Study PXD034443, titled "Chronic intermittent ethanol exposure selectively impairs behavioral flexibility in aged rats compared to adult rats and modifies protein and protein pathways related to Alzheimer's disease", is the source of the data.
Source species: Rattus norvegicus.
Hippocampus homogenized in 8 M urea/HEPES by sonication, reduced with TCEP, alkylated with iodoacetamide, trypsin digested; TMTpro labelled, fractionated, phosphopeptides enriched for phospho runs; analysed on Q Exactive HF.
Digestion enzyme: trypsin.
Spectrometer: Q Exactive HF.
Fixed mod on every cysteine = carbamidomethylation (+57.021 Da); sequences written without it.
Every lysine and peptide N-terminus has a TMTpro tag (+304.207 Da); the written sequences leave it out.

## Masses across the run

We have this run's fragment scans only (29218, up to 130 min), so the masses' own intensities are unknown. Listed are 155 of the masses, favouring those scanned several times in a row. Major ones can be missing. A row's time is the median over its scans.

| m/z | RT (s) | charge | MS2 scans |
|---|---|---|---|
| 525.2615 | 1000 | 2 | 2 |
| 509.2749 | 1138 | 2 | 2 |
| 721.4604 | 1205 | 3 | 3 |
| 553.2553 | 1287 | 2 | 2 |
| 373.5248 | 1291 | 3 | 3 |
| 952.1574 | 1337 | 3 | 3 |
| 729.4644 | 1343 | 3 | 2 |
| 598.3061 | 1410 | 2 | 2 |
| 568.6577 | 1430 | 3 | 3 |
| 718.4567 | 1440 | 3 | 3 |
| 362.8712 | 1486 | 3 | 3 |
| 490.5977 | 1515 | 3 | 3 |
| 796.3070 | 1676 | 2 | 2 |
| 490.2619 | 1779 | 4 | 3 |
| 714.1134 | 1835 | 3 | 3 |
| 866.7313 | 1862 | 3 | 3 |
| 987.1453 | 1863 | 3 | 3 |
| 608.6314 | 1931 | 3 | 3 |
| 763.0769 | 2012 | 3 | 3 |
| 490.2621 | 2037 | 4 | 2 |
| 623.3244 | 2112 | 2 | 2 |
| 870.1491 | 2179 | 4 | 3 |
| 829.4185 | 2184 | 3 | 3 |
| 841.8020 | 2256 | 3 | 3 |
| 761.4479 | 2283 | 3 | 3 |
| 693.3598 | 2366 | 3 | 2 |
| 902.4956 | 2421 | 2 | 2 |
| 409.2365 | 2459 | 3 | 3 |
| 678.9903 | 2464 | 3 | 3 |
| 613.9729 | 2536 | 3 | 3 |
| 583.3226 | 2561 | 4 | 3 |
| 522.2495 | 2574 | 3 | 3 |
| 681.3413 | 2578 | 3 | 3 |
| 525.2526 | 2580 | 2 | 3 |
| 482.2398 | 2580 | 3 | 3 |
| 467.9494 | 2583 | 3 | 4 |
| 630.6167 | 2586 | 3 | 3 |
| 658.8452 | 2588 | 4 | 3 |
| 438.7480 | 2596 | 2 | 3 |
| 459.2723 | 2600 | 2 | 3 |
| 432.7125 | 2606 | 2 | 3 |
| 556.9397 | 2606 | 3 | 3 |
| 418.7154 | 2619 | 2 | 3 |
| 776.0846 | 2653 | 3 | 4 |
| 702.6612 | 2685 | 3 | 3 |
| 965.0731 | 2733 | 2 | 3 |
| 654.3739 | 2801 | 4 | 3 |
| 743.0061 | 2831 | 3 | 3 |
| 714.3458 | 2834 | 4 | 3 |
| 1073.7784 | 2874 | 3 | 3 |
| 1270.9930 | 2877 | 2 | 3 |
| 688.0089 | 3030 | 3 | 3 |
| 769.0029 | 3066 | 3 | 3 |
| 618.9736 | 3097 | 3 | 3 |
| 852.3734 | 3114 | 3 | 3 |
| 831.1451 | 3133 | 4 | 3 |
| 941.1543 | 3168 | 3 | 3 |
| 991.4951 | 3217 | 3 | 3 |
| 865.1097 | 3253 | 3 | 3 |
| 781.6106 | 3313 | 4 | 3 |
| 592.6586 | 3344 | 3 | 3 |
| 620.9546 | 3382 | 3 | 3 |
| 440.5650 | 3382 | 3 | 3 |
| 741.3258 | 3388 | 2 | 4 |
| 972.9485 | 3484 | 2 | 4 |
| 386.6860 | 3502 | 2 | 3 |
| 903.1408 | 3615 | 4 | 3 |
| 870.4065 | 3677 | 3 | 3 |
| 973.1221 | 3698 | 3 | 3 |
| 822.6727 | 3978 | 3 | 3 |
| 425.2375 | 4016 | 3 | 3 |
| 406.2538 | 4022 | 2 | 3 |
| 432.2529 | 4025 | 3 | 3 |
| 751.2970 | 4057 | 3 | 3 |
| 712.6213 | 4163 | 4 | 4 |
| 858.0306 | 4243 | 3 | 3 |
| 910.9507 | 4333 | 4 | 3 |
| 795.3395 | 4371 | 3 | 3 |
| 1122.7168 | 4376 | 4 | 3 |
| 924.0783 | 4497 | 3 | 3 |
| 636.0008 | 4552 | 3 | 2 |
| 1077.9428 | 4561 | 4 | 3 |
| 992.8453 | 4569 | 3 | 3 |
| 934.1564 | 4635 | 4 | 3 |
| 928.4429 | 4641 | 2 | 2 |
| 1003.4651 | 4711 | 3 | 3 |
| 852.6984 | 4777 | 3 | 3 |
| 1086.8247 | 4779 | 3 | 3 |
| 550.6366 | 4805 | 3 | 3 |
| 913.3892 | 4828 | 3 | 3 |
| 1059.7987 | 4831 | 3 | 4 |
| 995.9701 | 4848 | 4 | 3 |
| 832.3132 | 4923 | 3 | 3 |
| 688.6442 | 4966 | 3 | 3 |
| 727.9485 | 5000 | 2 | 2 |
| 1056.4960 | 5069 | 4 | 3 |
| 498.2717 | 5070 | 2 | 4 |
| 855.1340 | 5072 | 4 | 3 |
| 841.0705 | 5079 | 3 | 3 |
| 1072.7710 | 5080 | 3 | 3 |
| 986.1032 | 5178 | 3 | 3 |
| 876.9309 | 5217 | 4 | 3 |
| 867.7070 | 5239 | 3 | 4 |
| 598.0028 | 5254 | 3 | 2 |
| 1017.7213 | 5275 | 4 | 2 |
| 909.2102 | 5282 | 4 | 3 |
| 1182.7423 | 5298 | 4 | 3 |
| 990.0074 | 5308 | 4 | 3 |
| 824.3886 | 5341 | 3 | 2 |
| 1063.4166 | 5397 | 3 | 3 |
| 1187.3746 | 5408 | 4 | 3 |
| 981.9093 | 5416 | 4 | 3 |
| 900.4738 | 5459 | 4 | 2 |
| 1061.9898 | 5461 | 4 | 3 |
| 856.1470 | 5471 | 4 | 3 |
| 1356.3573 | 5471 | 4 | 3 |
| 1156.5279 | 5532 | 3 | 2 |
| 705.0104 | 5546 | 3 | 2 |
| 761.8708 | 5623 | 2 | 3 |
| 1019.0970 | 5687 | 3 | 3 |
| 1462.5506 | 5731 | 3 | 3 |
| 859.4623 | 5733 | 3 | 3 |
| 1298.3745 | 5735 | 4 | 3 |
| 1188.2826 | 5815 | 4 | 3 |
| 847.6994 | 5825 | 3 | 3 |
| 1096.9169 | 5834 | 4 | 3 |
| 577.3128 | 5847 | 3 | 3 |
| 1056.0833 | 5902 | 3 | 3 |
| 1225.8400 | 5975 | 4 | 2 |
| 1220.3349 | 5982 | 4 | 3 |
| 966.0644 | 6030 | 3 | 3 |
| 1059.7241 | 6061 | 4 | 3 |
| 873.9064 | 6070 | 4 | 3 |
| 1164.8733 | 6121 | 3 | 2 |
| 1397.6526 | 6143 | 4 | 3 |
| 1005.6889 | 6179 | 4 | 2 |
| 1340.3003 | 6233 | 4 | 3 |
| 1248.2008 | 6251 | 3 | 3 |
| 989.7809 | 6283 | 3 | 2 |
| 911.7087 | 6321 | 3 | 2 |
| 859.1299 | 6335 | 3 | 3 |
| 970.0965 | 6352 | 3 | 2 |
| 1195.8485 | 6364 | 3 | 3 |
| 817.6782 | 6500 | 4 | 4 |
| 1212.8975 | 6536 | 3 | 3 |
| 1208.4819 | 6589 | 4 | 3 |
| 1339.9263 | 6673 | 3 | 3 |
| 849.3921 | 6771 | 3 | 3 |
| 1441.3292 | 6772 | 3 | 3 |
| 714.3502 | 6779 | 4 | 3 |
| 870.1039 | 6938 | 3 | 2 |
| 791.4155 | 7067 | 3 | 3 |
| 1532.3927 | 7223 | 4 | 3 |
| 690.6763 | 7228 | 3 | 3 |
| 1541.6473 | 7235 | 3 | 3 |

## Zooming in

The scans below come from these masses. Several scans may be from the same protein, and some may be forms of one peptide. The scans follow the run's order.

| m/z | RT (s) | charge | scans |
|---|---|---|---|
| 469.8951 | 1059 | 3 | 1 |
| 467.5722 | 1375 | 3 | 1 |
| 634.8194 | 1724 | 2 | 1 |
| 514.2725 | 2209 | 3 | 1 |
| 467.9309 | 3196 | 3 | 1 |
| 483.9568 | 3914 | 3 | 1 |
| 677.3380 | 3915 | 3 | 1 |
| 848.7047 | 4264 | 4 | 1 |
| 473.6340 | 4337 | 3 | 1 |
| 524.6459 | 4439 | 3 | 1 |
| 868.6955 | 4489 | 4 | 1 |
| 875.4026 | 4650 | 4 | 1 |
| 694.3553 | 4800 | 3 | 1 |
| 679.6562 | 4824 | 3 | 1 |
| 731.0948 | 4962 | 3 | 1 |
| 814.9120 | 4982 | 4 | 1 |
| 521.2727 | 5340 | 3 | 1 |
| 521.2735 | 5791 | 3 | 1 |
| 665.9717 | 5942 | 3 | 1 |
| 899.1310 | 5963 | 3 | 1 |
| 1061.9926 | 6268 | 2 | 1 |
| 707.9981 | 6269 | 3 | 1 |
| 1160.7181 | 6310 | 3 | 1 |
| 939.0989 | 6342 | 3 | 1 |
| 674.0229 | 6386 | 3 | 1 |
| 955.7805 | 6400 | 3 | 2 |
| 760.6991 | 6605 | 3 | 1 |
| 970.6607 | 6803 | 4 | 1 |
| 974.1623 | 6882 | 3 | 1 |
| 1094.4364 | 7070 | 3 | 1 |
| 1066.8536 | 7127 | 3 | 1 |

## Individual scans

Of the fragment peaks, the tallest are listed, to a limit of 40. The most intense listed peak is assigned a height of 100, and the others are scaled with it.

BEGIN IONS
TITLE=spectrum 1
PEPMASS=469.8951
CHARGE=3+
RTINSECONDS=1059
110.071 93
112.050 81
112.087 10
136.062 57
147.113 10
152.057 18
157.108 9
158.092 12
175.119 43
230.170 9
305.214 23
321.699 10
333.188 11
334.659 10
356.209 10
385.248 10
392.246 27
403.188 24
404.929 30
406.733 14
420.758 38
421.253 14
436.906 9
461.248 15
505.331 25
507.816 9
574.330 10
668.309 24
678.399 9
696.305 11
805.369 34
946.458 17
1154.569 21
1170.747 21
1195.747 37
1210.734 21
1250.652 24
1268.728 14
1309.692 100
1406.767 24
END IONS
Explained peaks:
| m/z | ion |
|---|---|
| 110.071 | imm H |
| 112.087 | imm R-NH3 |
| 157.108 | y(1)-H2O |
| 158.092 | y(1)-NH3 |
| 175.119 | y(1) |
| 305.214 | cleaved tag |
| 321.699 | b(3)(2+) |
| 333.188 | y(3) |
| 334.659 | y(6)-H3PO4(2+) |
| 356.209 | b(4)-H3PO4(2+) |
| 392.246 | b(1) |
| 403.188 | y(7)-H3PO4(2+) |
| 505.331 | b(2) |
| 668.309 | y(6)-H3PO4 |
| 805.369 | y(7)-H3PO4 |
Candidate: SIHS[+79.9663]EHSAR (firm, 99%)
From: Protein transport protein sec16 (Sec16a, A0A8I5ZTA3)

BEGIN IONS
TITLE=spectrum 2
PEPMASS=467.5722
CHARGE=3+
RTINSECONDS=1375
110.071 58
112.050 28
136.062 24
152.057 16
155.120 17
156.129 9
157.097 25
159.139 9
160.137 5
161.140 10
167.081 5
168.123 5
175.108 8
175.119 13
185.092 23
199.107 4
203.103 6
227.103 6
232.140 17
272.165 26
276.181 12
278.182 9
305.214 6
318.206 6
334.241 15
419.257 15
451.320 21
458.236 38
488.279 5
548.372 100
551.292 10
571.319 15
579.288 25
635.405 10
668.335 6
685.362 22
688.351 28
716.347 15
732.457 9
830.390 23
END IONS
Explained peaks:
| m/z | ion |
|---|---|
| 110.071 | imm H |
| 175.119 | y(1) |
| 199.107 | int. PE-CO |
| 227.103 | int. PE |
| 232.140 | y(2) |
| 305.214 | cleaved tag |
| 419.257 | b(1) |
| 458.236 | y(4) |
| 551.292 | a(2) |
| 571.319 | y(5) |
| 579.288 | b(2) |
| 668.335 | y(6)-NH3 |
| 685.362 | y(6) |
| 688.351 | a(3) |
| 716.347 | b(3) |
| 830.390 | b(4) |
Candidate: NCHNLPEGR (firm, 99%)
From: Scrapie-responsive protein 1 (Scrg1, Q9Z0K6)

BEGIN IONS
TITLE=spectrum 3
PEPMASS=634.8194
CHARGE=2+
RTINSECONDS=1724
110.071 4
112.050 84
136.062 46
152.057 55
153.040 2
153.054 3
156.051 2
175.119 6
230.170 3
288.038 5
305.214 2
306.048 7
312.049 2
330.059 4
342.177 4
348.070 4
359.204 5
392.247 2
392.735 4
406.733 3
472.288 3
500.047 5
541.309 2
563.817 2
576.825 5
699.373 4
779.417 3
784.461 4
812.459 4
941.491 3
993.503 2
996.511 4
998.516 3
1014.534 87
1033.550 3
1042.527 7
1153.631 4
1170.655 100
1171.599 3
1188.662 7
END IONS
Explained peaks:
| m/z | ion |
|---|---|
| 110.071 | imm H |
| 175.119 | y(1) |
| 305.214 | cleaved tag |
| 342.177 | y(3)-NH3 |
| 359.204 | y(3) |
| 392.247 | b(1) |
| 406.733 | b(5)-H3PO4(2+) |
| 472.288 | y(4) |
| 541.309 | y(5)-H3PO4 |
| 699.373 | b(4)-H3PO4 |
| 779.417 | y(7)-H3PO4 |
| 812.459 | b(5)-H3PO4 |
Candidate: STHS[+79.9663]LPSR (fair, 75%) / ST[+79.9663]HSLPSR (speculative, 10%)
From: Protein transport protein sec16 (Sec16a, A0A8I5ZTA3)

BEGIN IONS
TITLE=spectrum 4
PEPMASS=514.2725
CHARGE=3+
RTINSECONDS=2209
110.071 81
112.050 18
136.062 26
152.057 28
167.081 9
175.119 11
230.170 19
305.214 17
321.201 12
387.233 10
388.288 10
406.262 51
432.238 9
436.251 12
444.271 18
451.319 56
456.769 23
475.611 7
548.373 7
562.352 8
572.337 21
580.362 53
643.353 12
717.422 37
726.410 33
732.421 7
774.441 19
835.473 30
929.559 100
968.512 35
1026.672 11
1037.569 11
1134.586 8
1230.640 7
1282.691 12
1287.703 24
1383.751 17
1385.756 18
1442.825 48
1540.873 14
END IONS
Explained peaks:
| m/z | ion |
|---|---|
| 110.071 | imm H |
| 305.214 | cleaved tag |
| 406.262 | b(1) |
| 432.238 | b(6)-H3PO4(2+) |
| 436.251 | y(5)(2+) |
| 451.319 | y(1) |
| 562.352 | y(2)-H2O |
| 572.337 | b(3)-H3PO4 |
| 580.362 | y(2) |
| 717.422 | y(3) |
| 726.410 | b(5)-H3PO4 |
| 774.441 | y(4) |
| 1037.569 | y(7)-H3PO4 |
Candidate: TPS[+79.9663]PGHEK (firm, 99%)
From: von Willebrand factor A domain containing 5B1 (Vwa5b1, D3ZP60)

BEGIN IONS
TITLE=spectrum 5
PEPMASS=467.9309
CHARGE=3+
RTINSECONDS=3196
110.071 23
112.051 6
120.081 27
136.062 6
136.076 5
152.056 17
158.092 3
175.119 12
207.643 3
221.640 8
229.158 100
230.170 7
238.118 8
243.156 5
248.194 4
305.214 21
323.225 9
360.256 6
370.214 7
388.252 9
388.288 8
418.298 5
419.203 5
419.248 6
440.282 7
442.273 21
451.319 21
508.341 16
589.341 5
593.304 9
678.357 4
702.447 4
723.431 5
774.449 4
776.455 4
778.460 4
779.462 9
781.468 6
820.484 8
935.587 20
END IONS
Explained peaks:
| m/z | ion |
|---|---|
| 110.071 | imm H |
| 120.081 | imm F |
| 221.640 | b(1)(2+) |
| 305.214 | cleaved tag |
| 442.273 | b(1) |
| 451.319 | y(1) |
| 589.341 | b(2) |
Candidate: HFSGSMK (good, 85%)
From: Spectrin repeat containing nuclear envelope protein 1 (Syne1, A0ABK0LEP2)

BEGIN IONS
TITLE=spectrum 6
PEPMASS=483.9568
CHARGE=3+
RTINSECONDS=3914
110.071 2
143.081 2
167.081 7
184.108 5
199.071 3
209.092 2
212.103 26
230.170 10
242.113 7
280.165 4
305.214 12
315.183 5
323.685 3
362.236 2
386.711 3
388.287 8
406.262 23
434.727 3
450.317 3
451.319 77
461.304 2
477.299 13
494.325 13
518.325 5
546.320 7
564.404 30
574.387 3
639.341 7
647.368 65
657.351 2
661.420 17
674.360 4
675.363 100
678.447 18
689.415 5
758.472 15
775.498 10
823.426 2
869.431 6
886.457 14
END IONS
Explained peaks:
| m/z | ion |
|---|---|
| 184.108 | int. PN-CO |
| 199.071 | int. S[-18.0106]E |
| 212.103 | int. PN |
| 305.214 | cleaved tag |
| 406.262 | b(1) |
| 451.319 | y(1) |
| 477.299 | b(2) |
| 518.325 | a(3) |
| 546.320 | b(3) |
| 564.404 | y(2) |
| 647.368 | a(4) |
| 657.351 | b(4)-H2O |
| 661.420 | y(3)-NH3 |
| 675.363 | b(4) |
| 678.447 | y(3) |
| 758.472 | y(4)-NH3 |
| 775.498 | y(4) |
| 869.431 | b(6)-NH3 |
| 886.457 | b(6) |
Candidate: TAS[-18.0106]EPNLK (good, 85%)
From: Histone deacetylase 4 (Hdac4, Q99P99)

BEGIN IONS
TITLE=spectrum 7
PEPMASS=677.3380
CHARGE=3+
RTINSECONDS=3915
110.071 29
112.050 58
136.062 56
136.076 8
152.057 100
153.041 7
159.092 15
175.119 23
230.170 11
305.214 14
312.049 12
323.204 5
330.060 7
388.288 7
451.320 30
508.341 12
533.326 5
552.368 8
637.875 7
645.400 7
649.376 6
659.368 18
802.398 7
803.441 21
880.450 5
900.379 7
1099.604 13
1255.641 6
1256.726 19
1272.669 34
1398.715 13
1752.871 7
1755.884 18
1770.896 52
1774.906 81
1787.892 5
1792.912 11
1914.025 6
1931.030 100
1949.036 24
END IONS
Explained peaks:
| m/z | ion |
|---|---|
| 110.071 | imm H |
| 159.092 | imm W |
| 305.214 | cleaved tag |
| 323.204 | y(3)(2+) |
| 451.320 | y(1) |
| 508.341 | y(2) |
| 645.400 | y(3) |
| 802.398 | b(6)-H3PO4 |
| 900.379 | b(6) |
Candidate: AS[+79.9663]NGDAWVEAHGK (good, 90%)
From: Stress-70 protein, mitochondrial (Hspa9, P48721)

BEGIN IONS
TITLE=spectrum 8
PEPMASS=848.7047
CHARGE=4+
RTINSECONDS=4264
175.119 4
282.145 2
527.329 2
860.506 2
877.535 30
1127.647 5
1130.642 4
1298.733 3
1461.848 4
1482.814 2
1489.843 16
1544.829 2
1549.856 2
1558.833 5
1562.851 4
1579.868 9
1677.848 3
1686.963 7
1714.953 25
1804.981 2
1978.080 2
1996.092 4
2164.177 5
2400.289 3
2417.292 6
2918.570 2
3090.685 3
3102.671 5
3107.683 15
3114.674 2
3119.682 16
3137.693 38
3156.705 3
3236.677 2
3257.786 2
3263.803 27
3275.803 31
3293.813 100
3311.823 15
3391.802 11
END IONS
Explained peaks:
| m/z | ion |
|---|---|
| 175.119 | y(1) |
| 282.145 | int. PPS |
| 527.329 | y(5) |
| 860.506 | y(8)-NH3 |
| 877.535 | y(8) |
| 1127.647 | b(9) |
| 1130.642 | y(11)-H3PO4 |
| 1298.733 | y(13)-H3PO4 |
| 1461.848 | a(13) |
| 1482.814 | y(15)-H3PO4 |
| 1489.843 | b(13) |
| 1579.868 | y(16)-H3PO4 |
| 1677.848 | y(16) |
| 1686.963 | a(15) |
| 1714.953 | b(15) |
| 1804.981 | y(18)-H3PO4 |
| 1978.080 | b(18)-H2O |
| 1996.092 | b(18) |
| 2164.177 | b(20) |
| 2417.292 | b(23)-H3PO4 |
| 2918.570 | y(30)-H3PO4 |
| 3119.682 | b(30)-H3PO4 |
| 3391.802 | precursor |
Candidate: AATATRPPGPPPAPQPPSPAPSS[+79.9663]PPRPALAR (fair, 70%) / AATATRPPGPPPAPQPPSPAPS[+79.9663]SPPRPALAR (speculative, 15%)
From: AKT1 substrate 1 (Proline-rich) (Predicted), isoform CRA_e (Akt1s1_predicted, A6JAT0)

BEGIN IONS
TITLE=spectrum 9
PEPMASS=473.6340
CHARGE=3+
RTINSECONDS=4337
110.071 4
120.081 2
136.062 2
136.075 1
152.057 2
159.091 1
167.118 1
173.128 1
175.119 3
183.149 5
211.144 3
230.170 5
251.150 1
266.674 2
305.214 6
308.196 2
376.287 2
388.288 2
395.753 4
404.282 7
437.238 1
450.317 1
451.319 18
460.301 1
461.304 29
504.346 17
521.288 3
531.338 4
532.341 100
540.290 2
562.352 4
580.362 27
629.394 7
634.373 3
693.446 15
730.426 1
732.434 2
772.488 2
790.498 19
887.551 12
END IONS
Explained peaks:
| m/z | ion |
|---|---|
| 183.149 | int. PL-CO |
| 211.144 | int. PL |
| 305.214 | cleaved tag |
| 308.196 | int. PPL |
| 376.287 | a(1) |
| 395.753 | y(4)(2+) |
| 404.282 | b(1) |
| 437.238 | int. PPLE |
| 451.319 | y(1) |
| 461.304 | b(2) |
| 504.346 | a(3) |
| 532.341 | b(3) |
| 562.352 | y(2)-H2O |
| 580.362 | y(2) |
| 629.394 | b(4) |
| 693.446 | y(3) |
| 772.488 | y(4)-H2O |
| 790.498 | y(4) |
| 887.551 | y(5) |
Candidate: VGAPPLEK (firm, 99%)
From: Trifunctional enzyme subunit beta, mitochondrial (Hadhb, Q60587)

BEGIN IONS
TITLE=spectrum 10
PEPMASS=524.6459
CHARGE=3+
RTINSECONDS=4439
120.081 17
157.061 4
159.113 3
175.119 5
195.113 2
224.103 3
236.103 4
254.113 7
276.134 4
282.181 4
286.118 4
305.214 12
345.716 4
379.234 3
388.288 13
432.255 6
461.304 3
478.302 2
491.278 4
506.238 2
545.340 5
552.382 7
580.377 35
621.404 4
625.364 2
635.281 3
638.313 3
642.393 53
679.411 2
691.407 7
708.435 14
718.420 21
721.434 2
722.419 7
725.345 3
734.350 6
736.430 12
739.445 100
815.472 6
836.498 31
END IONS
Explained peaks:
| m/z | ion |
|---|---|
| 120.081 | imm F |
| 175.119 | y(1) |
| 195.113 | int. PP |
| 305.214 | cleaved tag |
| 642.393 | b(3) |
| 718.420 | y(6)-H2O |
| 721.434 | b(4)-H2O |
| 736.430 | y(6) |
| 739.445 | b(4) |
| 815.472 | y(7)-H2O |
| 836.498 | b(5) |
Candidate: LSHPPLFTTVR (tentative, 55%)
From: NOL1/NOP2/Sun domain family, member 6 (Predicted) (Nsun6, F7ENF9), if the peptide is right
Apparently also in the isolation window: EGM[+15.9949]SIVEAMER [z=3] - b(2) 491.278, y(4) 506.238, y(5) 635.281, b(3) 638.313, b(4) 725.345, y(6) 734.350

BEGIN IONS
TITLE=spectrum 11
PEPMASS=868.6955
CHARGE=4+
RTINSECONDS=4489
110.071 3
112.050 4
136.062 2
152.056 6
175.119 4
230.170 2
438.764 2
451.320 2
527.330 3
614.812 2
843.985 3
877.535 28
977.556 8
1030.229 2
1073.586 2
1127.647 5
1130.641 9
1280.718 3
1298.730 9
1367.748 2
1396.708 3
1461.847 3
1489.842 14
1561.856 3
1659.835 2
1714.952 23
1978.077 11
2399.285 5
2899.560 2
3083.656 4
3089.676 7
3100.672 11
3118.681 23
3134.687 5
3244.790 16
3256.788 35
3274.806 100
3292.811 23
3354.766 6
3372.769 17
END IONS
Explained peaks:
| m/z | ion |
|---|---|
| 175.119 | y(1) |
| 438.764 | b(6)(2+) |
| 527.330 | y(5) |
| 614.812 | y(11)(2+) |
| 877.535 | y(8) |
| 1073.586 | b(20)-H3PO4(2+) |
| 1127.647 | b(9) |
| 1130.641 | y(11)-H3PO4 |
| 1298.730 | y(13)-H3PO4 |
| 1396.708 | y(13) |
| 1461.847 | a(13) |
| 1489.842 | b(13) |
| 1659.835 | y(16)-H3PO4 |
| 1714.952 | b(15) |
| 1978.077 | b(18)-H3PO4 |
Candidate: AATATRPPGPPPAPQPPS[+79.9663]PAPSS[+79.9663]PPRPALAR (fair, 80%) / AATATRPPGPPPAPQPPS[+79.9663]PAPS[+79.9663]SPPRPALAR (speculative, 10%)
From: AKT1 substrate 1 (Proline-rich) (Predicted), isoform CRA_e (Akt1s1_predicted, A6JAT0)

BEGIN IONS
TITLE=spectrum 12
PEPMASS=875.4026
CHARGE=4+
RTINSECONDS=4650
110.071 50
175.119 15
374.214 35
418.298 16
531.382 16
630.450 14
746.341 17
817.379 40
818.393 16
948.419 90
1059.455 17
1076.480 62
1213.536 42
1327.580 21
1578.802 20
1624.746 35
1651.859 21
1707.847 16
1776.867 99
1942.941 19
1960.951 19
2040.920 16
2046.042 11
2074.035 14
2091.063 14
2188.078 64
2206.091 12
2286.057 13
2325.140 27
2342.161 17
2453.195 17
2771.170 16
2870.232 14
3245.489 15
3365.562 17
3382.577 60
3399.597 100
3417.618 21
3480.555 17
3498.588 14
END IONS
Explained peaks:
| m/z | ion |
|---|---|
| 110.071 | imm H |
| 175.119 | y(1) |
| 374.214 | y(3) |
| 418.298 | b(1) |
| 531.382 | b(2) |
| 630.450 | b(3) |
| 746.341 | y(6) |
| 817.379 | y(7) |
| 948.419 | y(8) |
| 1059.455 | y(9)-NH3 |
| 1076.480 | y(9) |
| 1213.536 | y(10) |
| 1327.580 | y(11) |
| 1578.802 | b(11) |
| 1624.746 | y(14) |
| 1707.847 | b(12) |
| 1776.867 | b(13)-H3PO4 |
| 1960.951 | b(15)-H3PO4 |
| 2040.920 | b(15)-H2O |
| 2074.035 | b(16)-H3PO4 |
| 2188.078 | b(17)-H3PO4 |
| 2286.057 | b(17) |
| 2325.140 | b(18)-H3PO4 |
| 2453.195 | b(19)-H3PO4 |
| 2771.170 | y(24)-H3PO4 |
| 2870.232 | y(25)-H3PO4 |
| 3498.588 | precursor |
Candidate: LLVSMCQGNRDES[+79.9663]PSINHQMAQEDAQR (good, 90%) / LLVS[+79.9663]MCQGNRDESPSINHQMAQEDAQR (speculative, 10%)
From: Annexin (Anxa7, F7F6D1)

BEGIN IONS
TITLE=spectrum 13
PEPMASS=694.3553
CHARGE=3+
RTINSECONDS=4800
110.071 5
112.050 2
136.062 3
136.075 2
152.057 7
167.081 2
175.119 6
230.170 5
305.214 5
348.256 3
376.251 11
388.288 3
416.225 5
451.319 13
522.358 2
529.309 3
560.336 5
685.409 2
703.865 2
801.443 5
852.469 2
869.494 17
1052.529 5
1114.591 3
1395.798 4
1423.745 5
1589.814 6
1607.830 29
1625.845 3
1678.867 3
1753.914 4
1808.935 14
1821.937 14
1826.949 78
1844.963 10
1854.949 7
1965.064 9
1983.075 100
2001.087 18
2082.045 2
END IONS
Explained peaks:
| m/z | ion |
|---|---|
| 175.119 | y(1) |
| 305.214 | cleaved tag |
| 348.256 | a(1) |
| 376.251 | b(1) |
| 416.225 | y(4) |
| 529.309 | y(5) |
| 560.336 | b(3) |
| 685.409 | y(6) |
| 801.443 | b(6) |
| 852.469 | y(8)-NH3 |
| 869.494 | y(8) |
| 1114.591 | b(9)-H3PO4 |
| 1423.745 | y(14)-H3PO4 |
| 1607.830 | y(16)-H3PO4 |
Candidate: APSPSGLMS[+79.9663]PSRLPGSR (firm, 98%)
From: Calmodulin regulated spectrin-associated protein family, member 3 (Camsap3, A0A8I6AHT4)

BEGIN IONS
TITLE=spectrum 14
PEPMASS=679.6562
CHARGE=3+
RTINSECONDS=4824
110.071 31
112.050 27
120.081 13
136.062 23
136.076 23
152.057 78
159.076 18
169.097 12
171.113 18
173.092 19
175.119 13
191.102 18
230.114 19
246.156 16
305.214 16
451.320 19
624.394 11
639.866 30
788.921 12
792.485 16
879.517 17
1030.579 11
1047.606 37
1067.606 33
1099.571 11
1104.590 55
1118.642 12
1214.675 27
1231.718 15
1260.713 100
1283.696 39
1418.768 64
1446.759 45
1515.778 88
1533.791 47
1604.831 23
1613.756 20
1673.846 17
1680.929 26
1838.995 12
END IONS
Explained peaks:
| m/z | ion |
|---|---|
| 110.071 | imm H |
| 120.081 | imm F |
| 136.076 | imm Y |
| 173.092 | y(2)-H2O |
| 191.102 | y(2) |
| 230.114 | y(3)-H2O |
| 305.214 | cleaved tag |
| 1067.606 | b(6) |
| 1214.675 | b(7) |
| 1283.696 | b(8)-H3PO4 |
| 1446.759 | b(9)-H3PO4 |
| 1533.791 | b(10)-H3PO4 |
| 1604.831 | b(11)-H3PO4 |
| 1613.756 | b(10)-H2O |
Candidate: RPHFPQFS[+79.9663]YSASGTA (fair, 80%) / RPHFPQFSYS[+79.9663]ASGTA (speculative, 10%)
From: RAC-alpha serine/threonine-protein kinase (Akt1, P47196)

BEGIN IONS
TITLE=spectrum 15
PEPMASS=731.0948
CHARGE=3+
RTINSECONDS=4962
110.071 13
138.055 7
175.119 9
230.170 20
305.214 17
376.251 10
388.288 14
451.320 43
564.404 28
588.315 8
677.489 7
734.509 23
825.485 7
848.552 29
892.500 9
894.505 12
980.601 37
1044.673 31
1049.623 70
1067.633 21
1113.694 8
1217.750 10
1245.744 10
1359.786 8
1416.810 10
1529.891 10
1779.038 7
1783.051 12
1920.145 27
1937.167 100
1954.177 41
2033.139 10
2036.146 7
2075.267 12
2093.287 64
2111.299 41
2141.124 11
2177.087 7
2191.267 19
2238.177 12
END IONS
Explained peaks:
| m/z | ion |
|---|---|
| 305.214 | cleaved tag |
| 376.251 | b(1) |
| 451.320 | y(1) |
| 564.404 | y(2) |
| 677.489 | y(3) |
| 734.509 | y(4) |
| 848.552 | y(5) |
| 980.601 | b(4) |
| 1044.673 | y(7) |
| 1049.623 | b(5)-H3PO4 |
| 1113.694 | y(8)-H3PO4 |
| 1245.744 | b(7)-H3PO4 |
| 1359.786 | b(8)-H3PO4 |
| 1416.810 | b(9)-H3PO4 |
| 1529.891 | b(10)-H3PO4 |
| 2191.267 | precursor |
Candidate: AKGDS[+79.9663]PVNGLLK (firm, 99%)
From: Cyclin-L2 (Ccnl2, Q5I0H5)

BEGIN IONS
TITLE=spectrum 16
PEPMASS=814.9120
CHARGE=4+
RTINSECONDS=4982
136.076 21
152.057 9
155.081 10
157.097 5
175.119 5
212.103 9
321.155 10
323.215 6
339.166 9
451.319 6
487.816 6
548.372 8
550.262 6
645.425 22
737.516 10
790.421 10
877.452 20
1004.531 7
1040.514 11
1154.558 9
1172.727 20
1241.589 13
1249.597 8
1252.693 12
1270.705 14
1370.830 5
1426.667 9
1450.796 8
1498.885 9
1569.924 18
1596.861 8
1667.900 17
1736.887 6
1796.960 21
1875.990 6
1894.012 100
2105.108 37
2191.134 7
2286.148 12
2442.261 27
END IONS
Explained peaks:
| m/z | ion |
|---|---|
| 136.076 | imm Y |
| 175.119 | y(1) |
| 487.816 | b(4)-H3PO4(2+) |
| 737.516 | b(1) |
| 790.421 | y(6) |
| 877.452 | y(7) |
| 1040.514 | y(8) |
| 1154.558 | y(9) |
| 1172.727 | b(6)-H3PO4 |
| 1241.589 | y(10) |
| 1252.693 | b(6)-H2O |
| 1270.705 | b(6) |
| 1370.830 | b(8)-H3PO4 |
| 1426.667 | y(12) |
| 1450.796 | b(8)-H2O |
| 1498.885 | b(9)-H3PO4 |
| 1569.924 | b(10)-H3PO4 |
| 1596.861 | b(9) |
| 1667.900 | b(10) |
Candidate: KPS[+79.9663]APTPTQAYGQSNYSTQTWVR (firm, 98%)
From: Tensin 3 (Tns3, A0A8I6A502)

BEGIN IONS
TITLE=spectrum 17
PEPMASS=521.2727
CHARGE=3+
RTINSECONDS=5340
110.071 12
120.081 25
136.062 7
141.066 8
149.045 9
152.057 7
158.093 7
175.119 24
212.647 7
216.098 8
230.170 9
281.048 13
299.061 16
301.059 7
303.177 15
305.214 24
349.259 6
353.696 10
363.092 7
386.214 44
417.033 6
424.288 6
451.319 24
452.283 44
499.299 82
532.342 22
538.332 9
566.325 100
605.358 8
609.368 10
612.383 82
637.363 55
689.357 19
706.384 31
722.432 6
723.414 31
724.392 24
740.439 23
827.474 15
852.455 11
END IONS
Explained peaks:
| m/z | ion |
|---|---|
| 120.081 | imm F |
| 158.093 | y(1)-NH3 |
| 175.119 | y(1) |
| 216.098 | int. SQ |
| 303.177 | y(2) |
| 305.214 | cleaved tag |
| 386.214 | y(3)-H3PO4 |
| 424.288 | a(1) |
| 452.283 | b(1) |
| 499.299 | y(4)-H3PO4 |
| 538.332 | a(2) |
| 566.325 | b(2) |
| 609.368 | a(3) |
| 612.383 | y(5)-H3PO4 |
| 637.363 | b(3) |
| 706.384 | b(4)-H2O |
| 724.392 | b(4) |
| 740.439 | y(6)-H3PO4 |
| 827.474 | y(7)-H3PO4 |
| 852.455 | b(5) |
Candidate: FNASQLIT[+79.9663]QR (firm, 99%)
From: Prohibitin-2 (Phb2, Q5XIH7)

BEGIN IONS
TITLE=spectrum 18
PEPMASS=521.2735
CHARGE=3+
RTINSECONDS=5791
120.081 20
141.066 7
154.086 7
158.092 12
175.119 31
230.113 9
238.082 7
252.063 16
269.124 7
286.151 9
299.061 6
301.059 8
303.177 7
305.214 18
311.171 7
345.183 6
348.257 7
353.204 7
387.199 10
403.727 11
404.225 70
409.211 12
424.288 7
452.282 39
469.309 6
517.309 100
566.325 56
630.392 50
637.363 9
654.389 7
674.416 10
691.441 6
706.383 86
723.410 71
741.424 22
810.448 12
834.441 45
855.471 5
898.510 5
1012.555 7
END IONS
Same precursor as scan 17, but 8 min later. A modification may sit on another residue here, which would move the fragments between the two sites. Recurring here: that scan's b(1), b(2), b(3), y(1) and y(2).
Explained peaks:
| m/z | ion |
|---|---|
| 120.081 | imm F |
| 158.092 | y(1)-NH3 |
| 175.119 | y(1) |
| 230.113 | int. TQ |
| 286.151 | y(2)-NH3 |
| 303.177 | y(2) |
| 305.214 | cleaved tag |
| 387.199 | y(3)-NH3 |
| 404.225 | y(3) |
| 424.288 | a(1) |
| 452.282 | b(1) |
| 517.309 | y(4) |
| 566.325 | b(2) |
| 630.392 | y(5) |
| 637.363 | b(3) |
| 706.383 | b(4)-H3PO4 |
| 741.424 | y(6)-NH3 |
| 834.441 | b(5)-H3PO4 |
| 898.510 | y(8)-H3PO4 |
| 1012.555 | y(9)-H3PO4 |
Candidate: FNAS[+79.9663]QLITQR (firm, 99%)
From: Prohibitin-2 (Phb2, Q5XIH7)

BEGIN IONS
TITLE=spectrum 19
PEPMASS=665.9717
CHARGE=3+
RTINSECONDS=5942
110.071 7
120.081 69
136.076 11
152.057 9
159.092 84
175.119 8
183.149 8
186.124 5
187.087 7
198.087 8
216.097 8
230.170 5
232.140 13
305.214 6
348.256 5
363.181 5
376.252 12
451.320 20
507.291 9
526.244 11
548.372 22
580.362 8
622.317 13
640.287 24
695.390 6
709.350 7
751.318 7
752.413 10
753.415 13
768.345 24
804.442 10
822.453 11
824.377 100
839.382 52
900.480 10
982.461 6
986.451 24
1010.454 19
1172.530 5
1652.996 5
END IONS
Explained peaks:
| m/z | ion |
|---|---|
| 120.081 | imm F |
| 136.076 | imm Y |
| 159.092 | imm W |
| 175.119 | y(1) |
| 232.140 | y(2) |
| 305.214 | cleaved tag |
| 348.256 | a(1) |
| 363.181 | y(3) |
| 376.252 | b(1) |
| 507.291 | b(2) |
| 526.244 | y(4) |
| 622.317 | b(3) |
| 640.287 | y(5) |
| 709.350 | b(4) |
| 751.318 | y(6)-NH3 |
| 768.345 | y(6) |
| 824.377 | b(5) |
| 839.382 | y(7) |
| 982.461 | a(6) |
| 986.451 | y(8) |
| 1010.454 | b(6) |
| 1172.530 | y(9) |
Candidate: AMDSDWFAQNYMGR (firm, 99%)
From: Trifunctional enzyme subunit beta, mitochondrial (Hadhb, Q60587)

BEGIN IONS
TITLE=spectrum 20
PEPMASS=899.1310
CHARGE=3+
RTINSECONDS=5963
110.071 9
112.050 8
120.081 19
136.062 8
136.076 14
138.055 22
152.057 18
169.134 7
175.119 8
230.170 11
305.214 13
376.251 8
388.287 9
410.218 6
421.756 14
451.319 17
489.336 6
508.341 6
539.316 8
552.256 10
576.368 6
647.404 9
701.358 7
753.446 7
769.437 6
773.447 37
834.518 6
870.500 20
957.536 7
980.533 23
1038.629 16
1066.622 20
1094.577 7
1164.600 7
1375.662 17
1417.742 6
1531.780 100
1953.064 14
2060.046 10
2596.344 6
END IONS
Explained peaks:
| m/z | ion |
|---|---|
| 305.214 | cleaved tag |
| 376.251 | b(1) |
| 451.319 | y(1) |
| 489.336 | b(2) |
| 508.341 | y(2) |
| 552.256 | int. PPGWN |
| 576.368 | b(3) |
| 647.404 | b(4) |
| 769.437 | y(5) |
| 773.447 | b(6)-H3PO4 |
| 870.500 | b(7)-H3PO4 |
| 980.533 | y(7) |
| 1066.622 | b(9)-H3PO4 |
| 1094.577 | y(8) |
| 1164.600 | b(9) |
| 1531.780 | y(12) |
Candidate: ALSAGS[+79.9663]PPVPPGWNPNSSSGK (firm, 99%)
From: Homeobox protein DLX-1 (Dlx1, G3V669)

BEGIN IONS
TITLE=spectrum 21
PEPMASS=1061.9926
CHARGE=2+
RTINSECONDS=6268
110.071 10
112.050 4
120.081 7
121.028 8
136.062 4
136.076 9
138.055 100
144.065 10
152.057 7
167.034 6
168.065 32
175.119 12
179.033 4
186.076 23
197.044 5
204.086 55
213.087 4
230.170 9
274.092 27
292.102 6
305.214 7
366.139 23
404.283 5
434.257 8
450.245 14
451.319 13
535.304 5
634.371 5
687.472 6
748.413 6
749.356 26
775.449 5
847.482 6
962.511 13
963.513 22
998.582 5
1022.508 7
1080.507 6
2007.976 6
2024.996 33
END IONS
Explained peaks:
| m/z | ion |
|---|---|
| 120.081 | imm F |
| 175.119 | y(1) |
| 305.214 | cleaved tag |
| 434.257 | b(1) |
| 450.245 | y(3) |
| 535.304 | b(2) |
| 634.371 | b(3) |
| 748.413 | b(4) |
| 749.356 | y(6) |
| 847.482 | b(5) |
| 962.511 | b(6) |
| 963.513 | b(6) isotope |
Candidate: ETVNVDPFS[+79.9663]PSDQFR as its M+1 isotope (good, 90%)
From: Protein transport protein sec16 (Sec16a, A0A8I5ZTA3)

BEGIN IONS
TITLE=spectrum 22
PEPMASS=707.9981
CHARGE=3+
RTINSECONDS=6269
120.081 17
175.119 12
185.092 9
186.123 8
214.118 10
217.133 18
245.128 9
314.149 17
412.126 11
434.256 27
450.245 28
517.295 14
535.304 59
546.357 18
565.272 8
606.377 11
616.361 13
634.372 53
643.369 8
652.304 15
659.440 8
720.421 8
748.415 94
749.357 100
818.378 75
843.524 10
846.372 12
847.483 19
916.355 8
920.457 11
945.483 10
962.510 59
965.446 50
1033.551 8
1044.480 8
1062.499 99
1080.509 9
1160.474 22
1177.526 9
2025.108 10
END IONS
Explained peaks:
| m/z | ion |
|---|---|
| 120.081 | imm F |
| 175.119 | y(1) |
| 185.092 | int. PS |
| 186.123 | int. VN-CO |
| 214.118 | int. VN |
| 217.133 | int. PF-CO |
| 245.128 | int. PF |
| 412.126 | int. PFS[+79.9663] |
| 434.256 | b(1) |
| 450.245 | y(3) |
| 517.295 | b(2)-H2O |
| 535.304 | b(2) |
| 565.272 | y(4) |
| 606.377 | a(3) |
| 616.361 | b(3)-H2O |
| 634.372 | b(3) |
| 652.304 | y(5) |
| 720.421 | a(4) |
| 748.415 | b(4) |
| 749.357 | y(6) |
| 818.378 | y(7)-H3PO4 |
| 847.483 | b(5) |
| 916.355 | y(7) |
| 945.483 | b(6)-NH3 |
| 962.510 | b(6) |
| 965.446 | y(8)-H3PO4 |
| 1062.499 | y(9)-H3PO4 |
| 1160.474 | y(9) |
| 1177.526 | y(10)-H3PO4 |
Candidate: ETVNVDPFS[+79.9663]PSDQFR (firm, 99%)
From: Protein transport protein sec16 (Sec16a, A0A8I5ZTA3)

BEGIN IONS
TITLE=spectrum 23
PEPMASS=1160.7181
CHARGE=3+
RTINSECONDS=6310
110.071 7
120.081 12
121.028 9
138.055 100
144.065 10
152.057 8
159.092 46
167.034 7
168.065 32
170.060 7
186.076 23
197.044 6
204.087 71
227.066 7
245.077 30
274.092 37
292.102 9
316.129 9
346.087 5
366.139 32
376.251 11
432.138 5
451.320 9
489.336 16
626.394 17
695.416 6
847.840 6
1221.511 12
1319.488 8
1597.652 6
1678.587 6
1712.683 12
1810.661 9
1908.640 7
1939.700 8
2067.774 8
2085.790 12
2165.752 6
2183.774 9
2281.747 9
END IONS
Explained peaks:
| m/z | ion |
|---|---|
| 110.071 | imm H |
| 120.081 | imm F |
| 159.092 | imm W |
| 245.077 | y(2)-H2O |
| 346.087 | int. DDD |
| 376.251 | b(1) |
| 489.336 | b(2) |
| 626.394 | b(3) |
| 695.416 | b(4)-H3PO4 |
| 1221.511 | b(8)-H3PO4 |
| 1319.488 | b(8) |
| 1678.587 | b(11) |
| 1810.661 | b(13)-H3PO4 |
| 1908.640 | b(13) |
| 1939.700 | b(14)-H3PO4 |
| 2183.774 | b(16)-H3PO4 |
| 2281.747 | b(16) |
Candidate: AIHS[+79.9663]S[+79.9663]DEDEDDDDEEDFEDDDEWED (good, 90%)
From: Actin nucleation-promoting factor WASL (rCG_28240, A6IE89)

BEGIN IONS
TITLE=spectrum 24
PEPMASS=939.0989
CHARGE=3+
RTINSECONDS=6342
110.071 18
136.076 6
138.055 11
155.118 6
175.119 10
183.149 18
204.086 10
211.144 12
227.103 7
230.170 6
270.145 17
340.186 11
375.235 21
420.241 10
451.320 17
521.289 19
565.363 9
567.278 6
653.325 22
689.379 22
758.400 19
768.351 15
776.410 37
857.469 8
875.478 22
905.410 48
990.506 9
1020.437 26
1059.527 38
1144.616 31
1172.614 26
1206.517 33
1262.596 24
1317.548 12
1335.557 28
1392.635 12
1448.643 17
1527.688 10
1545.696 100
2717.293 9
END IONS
Explained peaks:
| m/z | ion |
|---|---|
| 110.071 | imm H |
| 136.076 | imm Y |
| 175.119 | y(1) |
| 183.149 | int. IP-CO |
| 211.144 | int. IP |
| 270.145 | int. TPA |
| 340.186 | int. PLE |
| 375.235 | y(3) |
| 420.241 | b(1) |
| 521.289 | b(2) |
| 653.325 | y(5) |
| 689.379 | b(4) |
| 758.400 | b(5)-H2O |
| 768.351 | y(6) |
| 776.410 | b(5) |
| 857.469 | b(6)-H2O |
| 875.478 | b(6) |
| 905.410 | y(7) |
| 990.506 | b(7) |
| 1020.437 | y(8) |
| 1059.527 | b(8)-H3PO4 |
| 1172.614 | b(9)-H3PO4 |
| 1206.517 | y(9) |
| 1317.548 | y(10)-H2O |
| 1335.557 | y(10) |
| 1448.643 | y(11) |
| 1527.688 | y(12)-H2O |
| 1545.696 | y(12) |
Candidate: DTPASVDS[+79.9663]IPLEWDHDYDLSR (firm, 99%)
From: Spectrin repeat containing nuclear envelope protein 1 (Syne1, A0ABK0LEP2)

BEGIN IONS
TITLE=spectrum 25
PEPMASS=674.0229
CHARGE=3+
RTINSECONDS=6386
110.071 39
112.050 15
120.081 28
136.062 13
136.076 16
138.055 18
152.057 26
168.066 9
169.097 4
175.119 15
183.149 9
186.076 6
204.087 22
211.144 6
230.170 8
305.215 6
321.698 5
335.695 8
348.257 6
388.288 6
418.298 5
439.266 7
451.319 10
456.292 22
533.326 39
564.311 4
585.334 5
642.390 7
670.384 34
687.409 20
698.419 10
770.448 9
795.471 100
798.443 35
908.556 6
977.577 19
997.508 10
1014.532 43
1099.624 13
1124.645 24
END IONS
Explained peaks:
| m/z | ion |
|---|---|
| 110.071 | imm H |
| 120.081 | imm F |
| 169.097 | int. PA |
| 175.119 | y(1) |
| 183.149 | int. LP-CO |
| 211.144 | int. LP |
| 305.215 | cleaved tag |
| 335.695 | b(3)(2+) |
| 418.298 | b(1) |
| 439.266 | y(4)-NH3 |
| 456.292 | y(4) |
| 533.326 | b(2) |
| 564.311 | b(7)-H3PO4(2+) |
| 585.334 | y(5) |
| 642.390 | a(3) |
| 670.384 | b(3) |
| 698.419 | y(6) |
| 770.448 | a(4) |
| 795.471 | y(7) |
| 798.443 | b(4) |
| 908.556 | y(8) |
| 977.577 | y(9)-H3PO4 |
| 1014.532 | b(6)-H3PO4 |
| 1124.645 | y(10)-H3PO4 |
Candidate: LDHQFS[+79.9663]LPLEPALR (firm, 99%)
From: Histone deacetylase 4 (Hdac4, Q99P99)

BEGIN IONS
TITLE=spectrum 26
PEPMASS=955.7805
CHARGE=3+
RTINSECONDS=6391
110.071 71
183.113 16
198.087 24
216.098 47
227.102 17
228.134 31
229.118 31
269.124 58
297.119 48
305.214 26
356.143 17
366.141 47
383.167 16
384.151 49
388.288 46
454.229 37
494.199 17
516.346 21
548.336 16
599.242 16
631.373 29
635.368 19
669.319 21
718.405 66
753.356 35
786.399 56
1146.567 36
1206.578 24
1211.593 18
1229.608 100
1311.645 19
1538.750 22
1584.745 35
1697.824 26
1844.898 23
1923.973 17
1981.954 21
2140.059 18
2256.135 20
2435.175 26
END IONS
Explained peaks: no ion series assigned
Candidate: no reliable match

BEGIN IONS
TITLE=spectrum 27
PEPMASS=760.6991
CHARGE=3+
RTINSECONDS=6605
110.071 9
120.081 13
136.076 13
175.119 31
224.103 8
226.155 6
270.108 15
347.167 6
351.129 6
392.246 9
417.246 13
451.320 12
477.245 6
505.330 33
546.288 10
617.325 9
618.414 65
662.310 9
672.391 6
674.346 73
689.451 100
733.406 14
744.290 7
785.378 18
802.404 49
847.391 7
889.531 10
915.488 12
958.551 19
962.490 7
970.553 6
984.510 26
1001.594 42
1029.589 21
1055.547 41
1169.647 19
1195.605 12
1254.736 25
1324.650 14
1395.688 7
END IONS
Explained peaks:
| m/z | ion |
|---|---|
| 175.119 | y(1) |
| 392.246 | b(1) |
| 417.246 | y(3) |
| 505.330 | b(2) |
| 546.288 | y(4) |
| 617.325 | y(5) |
| 618.414 | b(3) |
| 674.346 | y(6) |
| 689.451 | b(4) |
| 785.378 | y(7)-NH3 |
| 802.404 | y(7) |
| 889.531 | b(6) |
| 915.488 | y(8) |
| 958.551 | b(7)-H3PO4 |
| 984.510 | y(9)-H3PO4 |
| 1029.589 | b(8)-H3PO4 |
| 1055.547 | y(10)-H3PO4 |
Candidate: SLLAAES[+79.9663]AAS[+79.9663]LQGAELER (firm, 99%)
From: Proton myo-inositol cotransporter (Slc2a13, Q921A2)

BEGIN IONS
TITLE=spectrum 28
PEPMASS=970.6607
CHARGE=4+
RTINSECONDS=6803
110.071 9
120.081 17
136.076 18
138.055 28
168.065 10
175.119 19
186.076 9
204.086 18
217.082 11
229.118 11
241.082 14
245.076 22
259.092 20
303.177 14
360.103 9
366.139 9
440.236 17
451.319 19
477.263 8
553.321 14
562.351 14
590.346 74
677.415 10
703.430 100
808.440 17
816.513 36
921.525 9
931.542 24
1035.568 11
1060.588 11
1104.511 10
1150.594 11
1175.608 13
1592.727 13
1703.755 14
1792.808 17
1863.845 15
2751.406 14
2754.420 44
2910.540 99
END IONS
Explained peaks:
| m/z | ion |
|---|---|
| 110.071 | imm H |
| 175.119 | y(1) |
| 217.082 | int. DE-CO |
| 229.118 | int. LD |
| 241.082 | int. EE-H2O |
| 245.076 | int. DE |
| 259.092 | int. EE |
| 303.177 | y(2) |
| 360.103 | int. DED |
| 440.236 | y(3) |
| 477.263 | b(2) |
| 553.321 | y(4) |
| 562.351 | a(3) |
| 590.346 | b(3) |
| 703.430 | b(4) |
| 808.440 | y(7)-H3PO4 |
| 816.513 | b(5) |
| 921.525 | y(8)-H3PO4 |
| 931.542 | b(6) |
| 1035.568 | y(9)-H3PO4 |
| 1060.588 | b(7) |
| 1150.594 | y(10)-H3PO4 |
| 1175.608 | b(8) |
Candidate: DGLLLDEDEEEEEAAES[+79.9663]EEDDNLSS[+79.9663]VLHQR (tentative, 50%) / DGLLLDEDEEEEEAAES[+79.9663]EEDDNLS[+79.9663]SVLHQR (tentative, 45%)
From: ATP-binding cassette sub-family C member 8 (Abcc8, Q09429)

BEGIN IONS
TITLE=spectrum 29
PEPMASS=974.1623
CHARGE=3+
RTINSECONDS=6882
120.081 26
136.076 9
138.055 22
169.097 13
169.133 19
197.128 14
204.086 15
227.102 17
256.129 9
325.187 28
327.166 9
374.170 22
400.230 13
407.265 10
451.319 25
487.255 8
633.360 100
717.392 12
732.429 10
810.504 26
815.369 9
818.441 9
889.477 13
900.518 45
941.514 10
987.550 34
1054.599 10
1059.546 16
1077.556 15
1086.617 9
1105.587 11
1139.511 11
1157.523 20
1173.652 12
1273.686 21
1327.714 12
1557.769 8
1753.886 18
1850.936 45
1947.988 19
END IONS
Explained peaks:
| m/z | ion |
|---|---|
| 120.081 | imm F |
| 136.076 | imm Y |
| 451.319 | y(1) |
| 487.255 | y(5)-H2O(2+) |
| 810.504 | y(4) |
| 941.514 | precursor-H3PO4(3+) |
| 1105.587 | b(7) |
| 1273.686 | b(9) |
Candidate: ESPICLTPAFPVSPET[+79.9663]PYVK (speculative, 20%) / ESPICLTPAFPVS[+79.9663]PETPYVK (speculative, 15%)
From: Tensin 3 (Tns3, A0A8I6A502), if the peptide is right

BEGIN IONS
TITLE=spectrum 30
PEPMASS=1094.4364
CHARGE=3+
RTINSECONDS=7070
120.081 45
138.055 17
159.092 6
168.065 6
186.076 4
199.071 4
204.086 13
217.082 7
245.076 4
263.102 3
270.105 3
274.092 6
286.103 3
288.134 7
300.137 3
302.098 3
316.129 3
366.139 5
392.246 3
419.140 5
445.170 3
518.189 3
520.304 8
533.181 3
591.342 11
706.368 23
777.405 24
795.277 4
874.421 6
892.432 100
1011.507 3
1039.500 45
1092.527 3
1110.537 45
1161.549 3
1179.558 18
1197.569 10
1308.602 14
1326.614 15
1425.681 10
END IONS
Explained peaks:
| m/z | ion |
|---|---|
| 120.081 | imm F |
| 159.092 | imm W |
| 199.071 | int. SE-H2O |
| 217.082 | int. SE |
| 245.076 | y(2)-H2O |
| 263.102 | int. DF |
| 288.134 | int. WE-CO |
| 302.098 | int. DAD |
| 316.129 | int. WE |
| 392.246 | b(1) |
| 419.140 | y(4)-H3PO4 |
| 445.170 | int. WEE |
| 518.189 | int. SDWE |
| 520.304 | b(2) |
| 533.181 | y(5)-H3PO4 |
| 591.342 | b(3) |
| 706.368 | b(4) |
| 777.405 | b(5) |
| 795.277 | y(7)-H3PO4 |
| 874.421 | b(6)-H2O |
| 892.432 | b(6) |
| 1011.507 | a(7) |
| 1039.500 | b(7) |
| 1092.527 | b(8)-H2O |
| 1110.537 | b(8) |
| 1179.558 | b(9)-H2O |
| 1197.569 | b(9) |
| 1308.602 | b(10)-H2O |
| 1326.614 | b(10) |
| 1425.681 | b(11) |
Candidate: SQADADFASEVMSVSDWEEFDNSS[+79.9663]ED (tentative, 45%) / SQADADFASEVMSVSDWEEFDNS[+79.9663]SED (tentative, 45%) / SQADADFASEVMS[+79.9663]VSDWEEFDNSSED (speculative, 5%) / SQADADFASEVMSVS[+79.9663]DWEEFDNSSED (speculative, 5%)
From: Kelch-like protein 22 (Klhl22, D3ZZC3)

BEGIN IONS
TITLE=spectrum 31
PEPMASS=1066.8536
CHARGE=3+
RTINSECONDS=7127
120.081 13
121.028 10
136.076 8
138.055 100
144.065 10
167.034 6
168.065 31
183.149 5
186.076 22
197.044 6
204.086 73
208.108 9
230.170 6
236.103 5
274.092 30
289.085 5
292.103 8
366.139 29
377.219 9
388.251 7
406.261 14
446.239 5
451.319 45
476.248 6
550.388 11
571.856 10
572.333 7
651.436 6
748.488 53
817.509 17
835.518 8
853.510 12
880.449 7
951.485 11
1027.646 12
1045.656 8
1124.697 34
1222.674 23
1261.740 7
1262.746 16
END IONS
Explained peaks:
| m/z | ion |
|---|---|
| 406.261 | b(1) |
| 451.319 | y(1) |
| 550.388 | y(2) |
| 572.333 | b(3)-H3PO4 |
| 651.436 | y(3) |
| 748.488 | y(4) |
| 817.509 | y(5)-H3PO4 |
| 853.510 | b(6)-H3PO4 |
| 880.449 | b(5) |
| 951.485 | b(6) |
| 1027.646 | y(7)-H3PO4 |
| 1124.697 | y(8)-H3PO4 |
| 1222.674 | y(8) |
Candidate: TPS[+79.9663]PLALEDTAELSS[+79.9663]PPLS[+79.9663]PTVK (fair, 65%) / TPS[+79.9663]PLALEDTAELS[+79.9663]SPPLS[+79.9663]PTVK (speculative, 10%) / TPS[+79.9663]PLALEDT[+79.9663]AELSSPPLS[+79.9663]PTVK (speculative, 10%) / TPS[+79.9663]PLALEDTAELS[+79.9663]S[+79.9663]PPLSPTVK (speculative, 5%)
From: Lymphocyte-specific protein 1 (Lsp1, A0A8I5ZYW3)

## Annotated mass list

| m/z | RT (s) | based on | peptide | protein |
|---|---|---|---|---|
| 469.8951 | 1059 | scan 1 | SIHS[+79.9663]EHSAR | Sec16a |
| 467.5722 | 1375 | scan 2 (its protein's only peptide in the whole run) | NCHNLPEGR | Scrg1 (rests on one peptide) |
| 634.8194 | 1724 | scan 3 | STHS[+79.9663]LPSR (site uncertain) | Sec16a |
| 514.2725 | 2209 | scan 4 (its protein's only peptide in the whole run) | TPS[+79.9663]PGHEK | Vwa5b1 (rests on one peptide) |
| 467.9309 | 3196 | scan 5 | HFSGSMK | Syne1 |
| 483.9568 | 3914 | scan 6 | TAS[-18.0106]EPNLK | Hdac4 |
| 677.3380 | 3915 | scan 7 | AS[+79.9663]NGDAWVEAHGK | Hspa9 |
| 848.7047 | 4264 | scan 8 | AATATRPPGPPPAPQPPSPAPSS[+79.9663]PPRPALAR (site uncertain) | AKT1 substrate 1 (Proline-rich) (Predicted), isoform CRA_e (A6JAT0) |
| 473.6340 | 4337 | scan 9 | VGAPPLEK | Hadhb |
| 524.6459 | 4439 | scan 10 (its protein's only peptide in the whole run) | LSHPPLFTTVR (uncertain) | Nsun6, if the peptide is right (rests on one peptide) |
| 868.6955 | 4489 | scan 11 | AATATRPPGPPPAPQPPS[+79.9663]PAPSS[+79.9663]PPRPALAR (site uncertain) | AKT1 substrate 1 (Proline-rich) (Predicted), isoform CRA_e (A6JAT0) |
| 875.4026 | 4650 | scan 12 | LLVSMCQGNRDES[+79.9663]PSINHQMAQEDAQR (site uncertain) | Anxa7 |
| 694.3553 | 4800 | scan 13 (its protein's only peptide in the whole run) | APSPSGLMS[+79.9663]PSRLPGSR | Camsap3 (rests on one peptide) |
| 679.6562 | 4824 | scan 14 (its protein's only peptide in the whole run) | RPHFPQFS[+79.9663]YSASGTA (site uncertain) | Akt1 (rests on one peptide) |
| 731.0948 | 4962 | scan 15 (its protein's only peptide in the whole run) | AKGDS[+79.9663]PVNGLLK | Ccnl2 (rests on one peptide) |
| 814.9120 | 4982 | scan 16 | KPS[+79.9663]APTPTQAYGQSNYSTQTWVR | Tns3 |
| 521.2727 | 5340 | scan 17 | FNASQLIT[+79.9663]QR | Phb2 |
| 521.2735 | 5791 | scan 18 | FNAS[+79.9663]QLITQR | Phb2 |
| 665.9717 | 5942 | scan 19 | AMDSDWFAQNYMGR | Hadhb |
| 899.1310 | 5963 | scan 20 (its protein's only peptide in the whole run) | ALSAGS[+79.9663]PPVPPGWNPNSSSGK | Dlx1 (rests on one peptide) |
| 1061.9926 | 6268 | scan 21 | ETVNVDPFS[+79.9663]PSDQFR as its M+1 isotope | Sec16a |
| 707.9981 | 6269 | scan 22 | ETVNVDPFS[+79.9663]PSDQFR | Sec16a |
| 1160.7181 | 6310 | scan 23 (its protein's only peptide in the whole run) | AIHS[+79.9663]S[+79.9663]DEDEDDDDEEDFEDDDEWED | Actin nucleation-promoting factor WASL (A6IE89) (rests on one peptide) |
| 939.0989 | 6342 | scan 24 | DTPASVDS[+79.9663]IPLEWDHDYDLSR | Syne1 |
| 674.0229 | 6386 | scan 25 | LDHQFS[+79.9663]LPLEPALR | Hdac4 |
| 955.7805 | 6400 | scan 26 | not assigned | - |
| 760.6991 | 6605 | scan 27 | SLLAAES[+79.9663]AAS[+79.9663]LQGAELER | Slc2a13 |
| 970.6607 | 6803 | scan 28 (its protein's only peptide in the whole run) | DGLLLDEDEEEEEAAES[+79.9663]EEDDNLSS[+79.9663]VLHQR (site uncertain) | Abcc8 (rests on one peptide) |
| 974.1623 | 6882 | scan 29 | ESPICLTPAFPVSPET[+79.9663]PYVK (only a guess) | Tns3, if the peptide is right |
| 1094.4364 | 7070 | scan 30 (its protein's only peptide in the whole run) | SQADADFASEVMSVSDWEEFDNSS[+79.9663]ED (site uncertain) | Klhl22 (rests on one peptide) |
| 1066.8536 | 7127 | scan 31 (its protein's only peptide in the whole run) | TPS[+79.9663]PLALEDTAELSS[+79.9663]PPLS[+79.9663]PTVK (site uncertain) | Lsp1 (rests on one peptide) |

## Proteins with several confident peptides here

- Scans 1, 3, 21 and 22: 3 peptides of Protein transport protein sec16 (Sec16a, A0A8I5ZTA3). These scans cover residues 481-495, 1350-1358 and 1362-1369 of its 2366 residues.
- Scans 5 and 24: 2 peptides of Spectrin repeat containing nuclear envelope protein 1 (Syne1, A0ABK0LEP2). These scans cover residues 2398-2404 and 8275-8295 of its 8820 residues.
- Scans 6 and 25: 2 peptides of Histone deacetylase 4 (Hdac4, Q99P99). These scans cover residues 53-66 and 243-250 of its 1077 residues.
- Scans 9 and 19: 2 peptides of Trifunctional enzyme subunit beta, mitochondrial (Hadhb, Q60587). These scans cover residues 393-406 and 410-417 of its 475 residues.